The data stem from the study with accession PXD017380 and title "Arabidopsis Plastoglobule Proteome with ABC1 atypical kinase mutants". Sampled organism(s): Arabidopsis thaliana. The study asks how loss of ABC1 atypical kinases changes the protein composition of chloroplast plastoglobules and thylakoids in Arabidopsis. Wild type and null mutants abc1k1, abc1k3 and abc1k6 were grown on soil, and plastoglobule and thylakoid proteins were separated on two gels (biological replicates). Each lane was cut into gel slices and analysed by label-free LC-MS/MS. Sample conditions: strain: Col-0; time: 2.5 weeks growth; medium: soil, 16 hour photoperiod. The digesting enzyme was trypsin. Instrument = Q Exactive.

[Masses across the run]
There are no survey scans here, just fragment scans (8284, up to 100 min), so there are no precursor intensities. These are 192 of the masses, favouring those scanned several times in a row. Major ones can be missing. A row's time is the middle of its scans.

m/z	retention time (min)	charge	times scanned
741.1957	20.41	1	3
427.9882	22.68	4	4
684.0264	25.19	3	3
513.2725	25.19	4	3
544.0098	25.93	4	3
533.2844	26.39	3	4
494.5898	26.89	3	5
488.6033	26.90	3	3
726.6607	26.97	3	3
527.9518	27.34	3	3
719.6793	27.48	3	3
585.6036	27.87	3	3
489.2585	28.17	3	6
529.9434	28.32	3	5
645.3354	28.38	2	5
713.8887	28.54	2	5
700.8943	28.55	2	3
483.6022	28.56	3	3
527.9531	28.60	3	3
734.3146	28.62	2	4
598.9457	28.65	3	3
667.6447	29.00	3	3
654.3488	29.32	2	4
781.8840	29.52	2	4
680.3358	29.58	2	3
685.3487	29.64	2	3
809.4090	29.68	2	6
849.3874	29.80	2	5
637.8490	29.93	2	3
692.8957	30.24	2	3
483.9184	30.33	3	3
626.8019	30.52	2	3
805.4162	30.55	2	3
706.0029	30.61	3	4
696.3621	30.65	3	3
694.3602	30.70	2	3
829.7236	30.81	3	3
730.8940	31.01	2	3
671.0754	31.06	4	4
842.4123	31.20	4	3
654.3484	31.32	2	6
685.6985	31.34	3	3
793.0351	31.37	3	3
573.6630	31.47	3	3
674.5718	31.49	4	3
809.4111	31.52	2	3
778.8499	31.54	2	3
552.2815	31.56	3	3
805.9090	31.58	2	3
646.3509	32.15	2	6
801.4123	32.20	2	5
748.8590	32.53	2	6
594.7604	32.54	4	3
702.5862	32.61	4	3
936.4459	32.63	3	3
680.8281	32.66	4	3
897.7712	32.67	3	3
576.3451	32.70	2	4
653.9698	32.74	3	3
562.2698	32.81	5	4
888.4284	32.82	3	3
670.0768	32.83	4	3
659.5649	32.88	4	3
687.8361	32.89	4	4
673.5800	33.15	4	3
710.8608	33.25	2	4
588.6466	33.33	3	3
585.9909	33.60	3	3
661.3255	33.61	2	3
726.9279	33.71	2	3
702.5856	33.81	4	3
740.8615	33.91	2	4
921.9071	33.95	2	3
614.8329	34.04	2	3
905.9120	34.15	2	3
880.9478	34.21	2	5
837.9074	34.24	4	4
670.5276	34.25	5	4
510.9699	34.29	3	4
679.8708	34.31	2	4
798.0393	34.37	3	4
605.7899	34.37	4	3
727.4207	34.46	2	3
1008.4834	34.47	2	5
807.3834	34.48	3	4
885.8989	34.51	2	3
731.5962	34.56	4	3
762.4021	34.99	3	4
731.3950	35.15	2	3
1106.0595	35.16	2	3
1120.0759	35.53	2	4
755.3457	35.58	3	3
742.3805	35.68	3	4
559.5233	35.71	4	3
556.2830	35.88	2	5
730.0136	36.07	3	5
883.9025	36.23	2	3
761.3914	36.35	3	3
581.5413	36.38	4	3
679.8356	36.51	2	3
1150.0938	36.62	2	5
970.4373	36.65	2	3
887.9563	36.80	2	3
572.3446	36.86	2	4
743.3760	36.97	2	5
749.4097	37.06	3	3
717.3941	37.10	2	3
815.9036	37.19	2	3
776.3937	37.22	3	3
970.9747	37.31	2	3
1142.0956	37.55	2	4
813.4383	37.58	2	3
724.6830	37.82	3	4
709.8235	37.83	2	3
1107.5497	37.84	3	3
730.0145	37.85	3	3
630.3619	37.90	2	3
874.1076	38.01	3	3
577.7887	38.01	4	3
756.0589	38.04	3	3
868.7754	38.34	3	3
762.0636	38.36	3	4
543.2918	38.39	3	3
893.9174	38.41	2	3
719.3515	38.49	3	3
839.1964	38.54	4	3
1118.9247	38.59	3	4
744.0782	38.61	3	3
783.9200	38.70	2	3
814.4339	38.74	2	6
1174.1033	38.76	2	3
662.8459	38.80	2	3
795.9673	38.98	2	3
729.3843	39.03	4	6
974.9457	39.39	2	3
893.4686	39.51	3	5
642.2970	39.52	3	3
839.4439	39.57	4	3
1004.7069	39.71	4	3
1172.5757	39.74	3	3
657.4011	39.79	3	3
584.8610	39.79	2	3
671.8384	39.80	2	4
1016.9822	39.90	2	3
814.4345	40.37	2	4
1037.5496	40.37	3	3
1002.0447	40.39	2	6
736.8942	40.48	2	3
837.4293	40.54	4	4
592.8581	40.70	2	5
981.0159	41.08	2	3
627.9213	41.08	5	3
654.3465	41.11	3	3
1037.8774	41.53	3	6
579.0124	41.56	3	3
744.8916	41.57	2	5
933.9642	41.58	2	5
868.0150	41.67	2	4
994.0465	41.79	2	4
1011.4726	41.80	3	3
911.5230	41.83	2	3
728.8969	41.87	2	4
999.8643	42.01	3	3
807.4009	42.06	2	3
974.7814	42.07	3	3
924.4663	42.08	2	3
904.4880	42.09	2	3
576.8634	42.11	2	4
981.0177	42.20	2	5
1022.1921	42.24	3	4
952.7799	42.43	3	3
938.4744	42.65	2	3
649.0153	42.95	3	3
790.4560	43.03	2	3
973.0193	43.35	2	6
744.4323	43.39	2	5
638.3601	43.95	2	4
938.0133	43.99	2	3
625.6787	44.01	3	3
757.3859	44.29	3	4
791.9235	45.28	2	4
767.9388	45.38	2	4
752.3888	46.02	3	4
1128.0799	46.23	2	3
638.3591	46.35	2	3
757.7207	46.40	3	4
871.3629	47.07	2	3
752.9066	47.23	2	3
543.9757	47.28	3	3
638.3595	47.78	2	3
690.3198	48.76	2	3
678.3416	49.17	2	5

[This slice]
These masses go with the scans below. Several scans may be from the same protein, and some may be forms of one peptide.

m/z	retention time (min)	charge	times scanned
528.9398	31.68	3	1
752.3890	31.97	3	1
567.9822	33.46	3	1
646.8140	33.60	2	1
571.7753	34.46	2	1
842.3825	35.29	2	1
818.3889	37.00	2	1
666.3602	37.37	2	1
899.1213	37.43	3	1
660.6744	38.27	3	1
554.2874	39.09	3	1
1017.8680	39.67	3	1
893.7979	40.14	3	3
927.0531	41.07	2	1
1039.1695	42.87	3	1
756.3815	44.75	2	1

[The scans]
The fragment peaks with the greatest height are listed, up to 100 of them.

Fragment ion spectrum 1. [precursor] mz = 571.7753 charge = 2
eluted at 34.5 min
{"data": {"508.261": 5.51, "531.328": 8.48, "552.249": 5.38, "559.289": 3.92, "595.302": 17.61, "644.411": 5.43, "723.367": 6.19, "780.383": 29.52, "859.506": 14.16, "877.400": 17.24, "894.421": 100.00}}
Suggested sequence: TFNGQSWFR
Posterior probability: 0.99
Source protein: Carboxyl-terminal-processing peptidase 2, chloroplastic (CTPA2, O23614)
Fragment matches: y3 (508.261), y4 (595.302), y5 (723.367), y6 (780.383), y7 (894.421), y7-NH3 (877.400)

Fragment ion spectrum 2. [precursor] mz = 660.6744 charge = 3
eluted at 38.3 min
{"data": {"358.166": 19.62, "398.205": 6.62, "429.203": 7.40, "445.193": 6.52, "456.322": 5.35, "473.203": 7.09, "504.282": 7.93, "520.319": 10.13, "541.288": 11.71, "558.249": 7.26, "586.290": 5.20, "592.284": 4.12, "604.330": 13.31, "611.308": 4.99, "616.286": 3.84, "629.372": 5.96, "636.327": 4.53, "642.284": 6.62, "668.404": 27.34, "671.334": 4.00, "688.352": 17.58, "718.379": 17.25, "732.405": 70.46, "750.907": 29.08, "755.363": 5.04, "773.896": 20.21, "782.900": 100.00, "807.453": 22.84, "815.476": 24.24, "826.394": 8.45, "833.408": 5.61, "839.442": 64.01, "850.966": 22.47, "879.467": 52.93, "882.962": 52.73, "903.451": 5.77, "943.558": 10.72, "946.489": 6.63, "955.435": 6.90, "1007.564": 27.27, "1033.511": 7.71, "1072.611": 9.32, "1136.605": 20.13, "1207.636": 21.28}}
Suggested sequence: GGTSIEDLAEKFPDM(+15.99)IIK
Posterior probability: 0.99
Source protein: Succinate--CoA ligase [ADP-forming] subunit beta, mitochondrial (At2g20420, O82662)
Fragment matches: y4 (520.319), y6 (732.405), y7 (879.467), y8 (1007.564), y8^2+ (504.282), y9 (1136.605), y10 (1207.636), y10^2+ (604.330), y12^2+ (718.379), y13^2+ (782.900), y14^2+ (839.442), y15^2+ (882.962), y4-CH4SO (456.322), y6-CH4SO (668.404), y8-CH4SO (943.558), y9-CH4SO (1072.611), y13-CH4SO^2+ (750.907), y13-H2O^2+ (773.896), y15-CH4SO^2+ (850.966), b5-H2O (398.205), b7-H2O (642.284), b8-H2O (755.363), b9-H2O (826.394), b10-H2O (955.435), b12-NH3^2+ (616.286), internal-EDLA (429.203), internal-SIED (445.193), internal-PDM(+15.99)II (586.290)

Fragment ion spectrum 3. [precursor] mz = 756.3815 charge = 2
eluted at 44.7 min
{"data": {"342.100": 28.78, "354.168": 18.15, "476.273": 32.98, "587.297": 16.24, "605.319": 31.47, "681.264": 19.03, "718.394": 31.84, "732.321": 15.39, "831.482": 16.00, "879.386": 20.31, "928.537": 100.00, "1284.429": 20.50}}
Suggested sequence: (-17.03)-QLEDDPLLETLDK
Posterior probability: 0.99
Source protein: hypothetical protein (AT9943_LOCUS11870, A0A7G2ES73)
Fragment matches: y4 (476.273), y5 (605.319), y6 (718.394), y7 (831.482), y8 (928.537), b3 (354.168), b6 (681.264), y5-H2O (587.297)

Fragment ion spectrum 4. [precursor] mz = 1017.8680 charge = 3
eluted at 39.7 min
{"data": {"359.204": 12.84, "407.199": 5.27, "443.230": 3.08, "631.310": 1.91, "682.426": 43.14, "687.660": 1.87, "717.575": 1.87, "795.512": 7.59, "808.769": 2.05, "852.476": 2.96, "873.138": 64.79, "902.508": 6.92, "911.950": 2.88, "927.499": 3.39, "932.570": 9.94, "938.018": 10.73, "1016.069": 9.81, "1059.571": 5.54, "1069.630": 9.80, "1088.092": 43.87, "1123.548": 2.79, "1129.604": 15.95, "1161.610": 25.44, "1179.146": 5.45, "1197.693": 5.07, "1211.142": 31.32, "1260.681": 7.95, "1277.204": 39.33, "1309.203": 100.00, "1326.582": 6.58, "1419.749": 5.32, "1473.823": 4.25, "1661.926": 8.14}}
Suggested sequence: DVGYPVVM(+15.99)GSGVAAASTYLQHHIPLIPSR
Posterior probability: 0.99
Source protein: Serine--glyoxylate aminotransferase (AGT1, Q56YA5)
Fragment matches: y3 (359.204), y6 (682.426), y7 (795.512), y8 (932.570), y9 (1069.630), y10 (1197.693), y12 (1473.823), y14 (1661.926), y16^2+ (902.508), y17^2+ (938.018), y19^2+ (1016.069), y20^2+ (1059.571), y21^2+ (1088.092), y22^2+ (1161.610), y23^2+ (1211.142), y24^2+ (1260.681), y25^2+ (1309.203), y26^3+ (927.499), b6 (631.310), y22-CH4SO^2+ (1129.604), y23-CH4SO^2+ (1179.146), y25-CH4SO^2+ (1277.204), internal-PVVM(+15.99) (443.230)

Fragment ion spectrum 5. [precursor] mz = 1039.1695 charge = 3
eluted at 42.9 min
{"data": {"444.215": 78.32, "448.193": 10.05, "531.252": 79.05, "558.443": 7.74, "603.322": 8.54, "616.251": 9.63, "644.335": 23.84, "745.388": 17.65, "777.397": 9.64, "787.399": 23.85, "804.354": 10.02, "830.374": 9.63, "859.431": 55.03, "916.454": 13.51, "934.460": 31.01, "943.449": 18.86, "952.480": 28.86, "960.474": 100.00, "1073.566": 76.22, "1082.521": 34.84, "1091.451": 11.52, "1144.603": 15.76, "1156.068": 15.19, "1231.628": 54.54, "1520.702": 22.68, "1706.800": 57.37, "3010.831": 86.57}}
Suggested sequence: TTSGTPFLFPTTGTGAW(+31.99)ESALTNTLSPGDR
Posterior probability: 0.35
Close rivals: something unlisted (0.65)
Source protein: Serine--glyoxylate aminotransferase (AGT1, Q56YA5), if the peptide is right
Fragment matches: y4 (444.215), y5 (531.252), y6 (644.335), y7 (745.388), y8 (859.431), y9 (960.474), y10 (1073.566), y11 (1144.603), y12 (1231.628), y16 (1706.800), y21^2+ (1082.521), y22^2+ (1156.068), b9 (952.480), y9-NH3 (943.449), b8-H2O (787.399), b9-H2O (934.460)

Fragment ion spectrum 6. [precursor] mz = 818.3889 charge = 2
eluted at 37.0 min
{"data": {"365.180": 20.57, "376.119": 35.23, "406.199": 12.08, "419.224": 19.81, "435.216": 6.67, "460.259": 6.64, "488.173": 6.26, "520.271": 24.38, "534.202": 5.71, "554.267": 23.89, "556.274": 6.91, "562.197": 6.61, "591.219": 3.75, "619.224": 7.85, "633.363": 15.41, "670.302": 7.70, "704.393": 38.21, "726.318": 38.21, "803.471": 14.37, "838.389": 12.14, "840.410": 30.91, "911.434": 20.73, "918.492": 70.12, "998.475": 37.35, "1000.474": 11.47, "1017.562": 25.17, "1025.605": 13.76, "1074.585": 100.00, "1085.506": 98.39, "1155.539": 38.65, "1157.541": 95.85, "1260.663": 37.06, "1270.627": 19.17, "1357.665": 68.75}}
Suggested sequence: MDEWGVDVALTGSQK
Posterior probability: 0.99
Source protein: Serine--glyoxylate aminotransferase (AGT1, Q56YA5)
Fragment matches: y4 (419.224), y5 (520.271), y6 (633.363), y7 (704.393), y8 (803.471), y9 (918.492), y10 (1017.562), y11 (1074.585), y12 (1260.663), b3 (376.119), b4 (562.197), b5 (619.224), a4 (534.202)

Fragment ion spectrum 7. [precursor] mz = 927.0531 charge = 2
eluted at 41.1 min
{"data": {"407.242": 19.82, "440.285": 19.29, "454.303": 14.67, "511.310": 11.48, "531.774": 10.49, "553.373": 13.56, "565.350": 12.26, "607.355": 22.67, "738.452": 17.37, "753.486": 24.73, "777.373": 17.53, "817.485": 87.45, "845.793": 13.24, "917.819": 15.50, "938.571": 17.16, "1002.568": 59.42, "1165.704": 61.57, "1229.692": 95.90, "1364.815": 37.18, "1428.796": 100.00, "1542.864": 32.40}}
Suggested sequence: VVILGAAGGIGQPLSLLM(+15.99)K
Posterior probability: 0.90
Source protein: Malate dehydrogenase 2, mitochondrial (At3g15020, Q9LKA3)
Fragment matches: y5 (607.355), y7 (817.485), y9 (1002.568), y12 (1229.692), y15 (1428.796), b6 (553.373), b9 (738.452), y7-CH4SO (753.486), y9-CH4SO (938.571), y12-CH4SO (1165.704)

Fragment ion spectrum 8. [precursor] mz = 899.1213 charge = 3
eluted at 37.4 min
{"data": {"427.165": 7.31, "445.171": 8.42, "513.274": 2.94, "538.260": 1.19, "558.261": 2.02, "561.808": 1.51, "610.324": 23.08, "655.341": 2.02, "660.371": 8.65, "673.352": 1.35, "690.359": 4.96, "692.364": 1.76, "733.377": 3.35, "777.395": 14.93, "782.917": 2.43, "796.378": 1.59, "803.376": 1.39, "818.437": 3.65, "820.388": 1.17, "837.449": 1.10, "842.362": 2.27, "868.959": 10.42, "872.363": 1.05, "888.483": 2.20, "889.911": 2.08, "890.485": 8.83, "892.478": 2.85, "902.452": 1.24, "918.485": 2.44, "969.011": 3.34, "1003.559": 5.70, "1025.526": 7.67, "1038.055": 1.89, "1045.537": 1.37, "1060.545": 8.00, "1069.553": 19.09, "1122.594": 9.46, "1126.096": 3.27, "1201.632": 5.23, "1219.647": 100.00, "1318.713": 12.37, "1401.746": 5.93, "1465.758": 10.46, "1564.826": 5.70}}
Suggested sequence: EEWISNTVTAVM(+15.99)VPPHIDGSEIVR
Posterior probability: 0.99
Source protein: Serine--glyoxylate aminotransferase (AGT1, Q56YA5)
Fragment matches: y6 (660.371), y8 (888.483), y9 (1025.526), y9^2+ (513.274), y10 (1122.594), y10^2+ (561.808), y11 (1219.647), y11^2+ (610.324), y12 (1318.713), y13 (1465.758), y13^2+ (733.377), y14 (1564.826), y14^2+ (782.917), y15^2+ (818.437), y16^2+ (868.959), y17^2+ (918.485), y18^2+ (969.011), y20^2+ (1069.553), y21^2+ (1126.096), b3 (445.171), b4 (558.261), y11-H2O (1201.632), y13-CH4SO (1401.746), y20-H2O^2+ (1060.545), b3-H2O (427.165), b7-H2O (842.362)

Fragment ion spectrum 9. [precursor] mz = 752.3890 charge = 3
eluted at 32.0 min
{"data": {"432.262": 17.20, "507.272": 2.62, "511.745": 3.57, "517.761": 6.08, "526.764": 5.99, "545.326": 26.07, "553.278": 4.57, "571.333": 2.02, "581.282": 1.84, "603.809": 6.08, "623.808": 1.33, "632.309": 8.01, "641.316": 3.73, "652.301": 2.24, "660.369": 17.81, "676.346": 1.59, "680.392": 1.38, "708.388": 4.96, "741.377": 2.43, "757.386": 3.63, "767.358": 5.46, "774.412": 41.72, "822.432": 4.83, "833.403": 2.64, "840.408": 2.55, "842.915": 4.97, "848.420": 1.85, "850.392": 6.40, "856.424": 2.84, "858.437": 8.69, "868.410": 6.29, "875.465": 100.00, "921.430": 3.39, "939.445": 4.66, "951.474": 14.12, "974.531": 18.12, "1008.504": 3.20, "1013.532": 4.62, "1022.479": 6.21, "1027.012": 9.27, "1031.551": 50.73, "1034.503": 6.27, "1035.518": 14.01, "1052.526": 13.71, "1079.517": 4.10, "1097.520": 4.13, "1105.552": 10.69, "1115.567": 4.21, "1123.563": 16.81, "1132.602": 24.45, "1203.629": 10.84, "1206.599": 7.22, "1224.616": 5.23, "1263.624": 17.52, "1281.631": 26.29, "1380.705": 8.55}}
Suggested sequence: AIC(+71.04)IVHNETATGVTNDISAVR
Posterior probability: 0.70
Close rivals: something unlisted (0.30)
Source protein: Serine--glyoxylate aminotransferase (AGT1, Q56YA5), if the peptide is right
Fragment matches: y4 (432.262), y6 (660.369), y7 (774.412), y8 (875.465), y9 (974.531), y10 (1031.551), y11 (1132.602), y12 (1203.629), y16^2+ (842.915), b5 (571.333), b6 (708.388), b7 (822.432), b8 (951.474), b9 (1052.526), b9^2+ (526.764), b10 (1123.563), b11 (1224.616), b12 (1281.631), b12^2+ (641.316), b13 (1380.705), b14^2+ (741.377), y7-NH3 (757.386), y8-NH3 (858.437), y10-H2O (1013.532), y10-H2O^2+ (507.272), y11-NH3 (1115.567), y19-H2O^2+ (1027.012), b9-H2O (1034.503), b9-H2O^2+ (517.761), b10-H2O (1105.552), b10-H2O^2+ (553.278), b11-H2O (1206.599), b11-H2O^2+ (603.809), b12-H2O (1263.624), b12-H2O^2+ (632.309), a6 (680.392)

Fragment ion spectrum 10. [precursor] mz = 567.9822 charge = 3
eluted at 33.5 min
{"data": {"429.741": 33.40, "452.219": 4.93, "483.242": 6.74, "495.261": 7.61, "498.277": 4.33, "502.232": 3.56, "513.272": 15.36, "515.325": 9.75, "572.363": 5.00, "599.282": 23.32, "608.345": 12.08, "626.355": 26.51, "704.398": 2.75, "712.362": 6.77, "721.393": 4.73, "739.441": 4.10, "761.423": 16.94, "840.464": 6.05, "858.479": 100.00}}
Suggested sequence: no reliable match

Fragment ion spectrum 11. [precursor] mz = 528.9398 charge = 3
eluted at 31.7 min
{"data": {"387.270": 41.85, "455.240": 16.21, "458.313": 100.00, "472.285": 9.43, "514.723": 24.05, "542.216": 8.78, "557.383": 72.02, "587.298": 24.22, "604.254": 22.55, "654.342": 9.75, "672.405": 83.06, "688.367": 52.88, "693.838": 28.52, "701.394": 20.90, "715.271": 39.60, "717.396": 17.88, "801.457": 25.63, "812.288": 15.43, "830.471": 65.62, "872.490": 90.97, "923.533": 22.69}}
Suggested sequence: VVGFDQDKDVAVLR plus an aluminium ion in place of three protons (+23.958 Da), site not determined
Posterior probability: 0.40
Close rivals: something unlisted (0.60)
Source protein: Protease Do-like 1, chloroplastic (DEGP1, O22609), if the peptide is right
Fragment matches: y3 (387.270), y4 (458.313), y5 (557.383), y6 (672.405), y12^2+ (693.838), b5 (542.216), b9^2+ (514.723)

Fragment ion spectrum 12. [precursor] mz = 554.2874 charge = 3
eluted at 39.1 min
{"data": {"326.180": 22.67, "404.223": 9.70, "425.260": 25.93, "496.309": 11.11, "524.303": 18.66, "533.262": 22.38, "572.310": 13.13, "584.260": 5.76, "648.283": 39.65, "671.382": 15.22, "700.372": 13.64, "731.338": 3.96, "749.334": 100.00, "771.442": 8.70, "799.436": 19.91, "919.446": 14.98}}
Suggested sequence: VPIDVFAGITDEDAAK
Posterior probability: 0.90
Source protein: Succinate--CoA ligase [ADP-forming] subunit beta, mitochondrial (At2g20420, O82662)
Fragment matches: y5 (533.262), y6 (648.283), y7 (749.334), y9 (919.446), b5 (524.303), b6 (671.382), b8 (799.436), a8 (771.442), internal-PIDVF (572.310)

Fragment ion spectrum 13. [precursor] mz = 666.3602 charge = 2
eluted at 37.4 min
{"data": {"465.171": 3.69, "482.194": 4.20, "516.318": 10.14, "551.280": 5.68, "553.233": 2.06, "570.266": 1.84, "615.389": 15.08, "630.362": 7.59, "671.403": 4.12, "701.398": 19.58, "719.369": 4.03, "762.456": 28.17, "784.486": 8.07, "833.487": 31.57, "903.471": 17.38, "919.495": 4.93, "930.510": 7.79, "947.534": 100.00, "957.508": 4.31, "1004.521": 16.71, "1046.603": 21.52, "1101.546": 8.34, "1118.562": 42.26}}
Suggested sequence: GNNVNAFVLDLR
Posterior probability: 0.99
Source protein: Carboxyl-terminal-processing peptidase 2, chloroplastic (CTPA2, O23614)
Fragment matches: y4 (516.318), y5 (615.389), y6 (762.456), y7 (833.487), y8 (947.534), y9 (1046.603), b6 (570.266), y8-NH3 (930.510), b5-NH3 (482.194), b6-NH3 (553.233)

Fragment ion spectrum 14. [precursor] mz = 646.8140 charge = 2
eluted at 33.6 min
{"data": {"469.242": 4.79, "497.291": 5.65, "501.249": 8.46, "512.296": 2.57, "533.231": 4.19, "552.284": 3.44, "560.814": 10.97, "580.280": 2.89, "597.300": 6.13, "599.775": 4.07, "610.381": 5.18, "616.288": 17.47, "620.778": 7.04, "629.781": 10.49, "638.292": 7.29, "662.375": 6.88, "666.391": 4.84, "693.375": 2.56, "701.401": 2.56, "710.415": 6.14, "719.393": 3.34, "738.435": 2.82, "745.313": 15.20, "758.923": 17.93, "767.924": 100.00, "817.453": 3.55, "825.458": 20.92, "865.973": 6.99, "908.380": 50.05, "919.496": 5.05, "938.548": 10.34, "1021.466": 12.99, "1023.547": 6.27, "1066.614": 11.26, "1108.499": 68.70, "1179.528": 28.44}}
Suggested sequence: IASLYEDYYR
Posterior probability: 0.99
Source protein: Monodehydroascorbate reductase 4, peroxisomal (MDAR4, Q9LK94)
Fragment matches: y3 (501.249), y5 (745.313), y6 (908.380), y7 (1021.466), y8 (1108.499), y9 (1179.528), precursor-NH3^2+ (638.292)

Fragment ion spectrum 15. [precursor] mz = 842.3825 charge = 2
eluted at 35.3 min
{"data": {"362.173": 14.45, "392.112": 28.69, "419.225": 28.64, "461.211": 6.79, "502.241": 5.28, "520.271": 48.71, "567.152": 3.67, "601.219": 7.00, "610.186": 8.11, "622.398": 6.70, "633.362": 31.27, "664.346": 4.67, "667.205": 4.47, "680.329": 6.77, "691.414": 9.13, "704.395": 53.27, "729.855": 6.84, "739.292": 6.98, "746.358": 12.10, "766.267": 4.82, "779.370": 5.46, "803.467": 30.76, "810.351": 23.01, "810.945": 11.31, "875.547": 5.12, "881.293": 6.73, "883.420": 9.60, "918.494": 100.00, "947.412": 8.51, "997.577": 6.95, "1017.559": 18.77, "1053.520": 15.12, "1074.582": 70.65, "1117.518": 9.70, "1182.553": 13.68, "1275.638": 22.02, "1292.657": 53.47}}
Compared with scan 6, this peptide measures about 47.99 Da heavier. The peaks in common include scan 6's y4, y5, y6, y7, y8, y9, y10 and y11. Shifted by that mass: scan 6's b4 to 610.186, b5 to 667.205.
Suggested sequence: M(+15.99)DEW(+31.99)GVDVALTGSQK
Posterior probability: 0.90
Source protein: Serine--glyoxylate aminotransferase (AGT1, Q56YA5)
Fragment matches: y4 (419.225), y5 (520.271), y6 (633.362), y7 (704.395), y8 (803.467), y9 (918.494), y10 (1017.559), y11 (1074.582), y12 (1292.657), b3 (392.112), b4 (610.186), b5 (667.205), b6 (766.267), b7 (881.293), y12-NH3 (1275.638)

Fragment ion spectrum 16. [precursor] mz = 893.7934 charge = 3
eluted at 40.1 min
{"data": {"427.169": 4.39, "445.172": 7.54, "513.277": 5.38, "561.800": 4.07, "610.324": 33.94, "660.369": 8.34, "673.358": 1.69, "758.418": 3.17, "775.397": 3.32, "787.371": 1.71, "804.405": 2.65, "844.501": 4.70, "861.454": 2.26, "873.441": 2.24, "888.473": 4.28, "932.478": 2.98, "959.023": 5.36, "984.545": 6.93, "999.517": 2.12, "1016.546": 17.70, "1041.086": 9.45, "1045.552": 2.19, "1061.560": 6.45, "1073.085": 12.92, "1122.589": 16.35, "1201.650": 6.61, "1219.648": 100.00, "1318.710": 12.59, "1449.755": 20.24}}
Relative to scan 8, the neutral mass is about 15.98 Da lighter. The peaks in common include scan 8's y6, y8, y9^2+, y10, y10^2+, y11, y11^2+ and y12. Moved by the same mass, divided by the ion's charge: scan 8's y13 to 1449.755, y20^2+ to 1061.560.
Suggested sequence: EEWISNTVTAVMVPPHIDGSEIVR
Posterior probability: 0.90
Source protein: Serine--glyoxylate aminotransferase (AGT1, Q56YA5)
Fragment matches: y6 (660.369), y7 (775.397), y8 (888.473), y9^2+ (513.277), y10 (1122.589), y10^2+ (561.800), y11 (1219.648), y11^2+ (610.324), y12 (1318.710), y13 (1449.755), y20^2+ (1061.560), b3 (445.172), y11-H2O (1201.650), b3-H2O (427.169)

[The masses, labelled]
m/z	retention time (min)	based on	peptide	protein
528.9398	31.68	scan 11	VVGFDQDKDVAVLR + an aluminium ion in place of three protons (+23.958 Da) (site open) (only a guess)	DEGP1, if the peptide is right
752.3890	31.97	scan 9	AIC(+71.04)IVHNETATGVTNDISAVR (uncertain)	AGT1, if the peptide is right
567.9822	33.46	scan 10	unlabelled	-
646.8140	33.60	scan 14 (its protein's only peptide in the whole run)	IASLYEDYYR	MDAR4 (rests on one peptide)
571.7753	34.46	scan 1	TFNGQSWFR	CTPA2
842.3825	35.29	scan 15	M(+15.99)DEW(+31.99)GVDVALTGSQK	AGT1
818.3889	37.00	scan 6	MDEWGVDVALTGSQK	AGT1
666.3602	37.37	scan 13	GNNVNAFVLDLR	CTPA2
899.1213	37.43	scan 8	EEWISNTVTAVM(+15.99)VPPHIDGSEIVR	AGT1
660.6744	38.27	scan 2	GGTSIEDLAEKFPDM(+15.99)IIK	At2g20420
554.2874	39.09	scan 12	VPIDVFAGITDEDAAK	At2g20420
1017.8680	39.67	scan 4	DVGYPVVM(+15.99)GSGVAAASTYLQHHIPLIPSR	AGT1
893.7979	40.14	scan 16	EEWISNTVTAVMVPPHIDGSEIVR	AGT1
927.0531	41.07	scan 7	VVILGAAGGIGQPLSLLM(+15.99)K	At3g15020
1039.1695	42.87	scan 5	TTSGTPFLFPTTGTGAW(+31.99)ESALTNTLSPGDR (only a guess)	AGT1, if the peptide is right
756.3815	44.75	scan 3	(-17.03)-QLEDDPLLETLDK	hypothetical protein (A0A7G2ES73)

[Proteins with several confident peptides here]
- Scans 1 and 13: 2 peptides of Carboxyl-terminal-processing peptidase 2, chloroplastic (CTPA2, O23614). These scans cover residues 149-157 and 346-357 of its 515 residues.
- Scans 2 and 12: 2 peptides of Succinate--CoA ligase [ADP-forming] subunit beta, mitochondrial (At2g20420, O82662). These scans cover residues 163-196 of its 421 residues.
- Scans 4, 6, 8, 15 and 16: 3 peptides of Serine--glyoxylate aminotransferase (AGT1, Q56YA5). These scans cover residues 187-201, 301-324 and 372-400 of its 401 residues. Scans 5 and 9 may belong here too.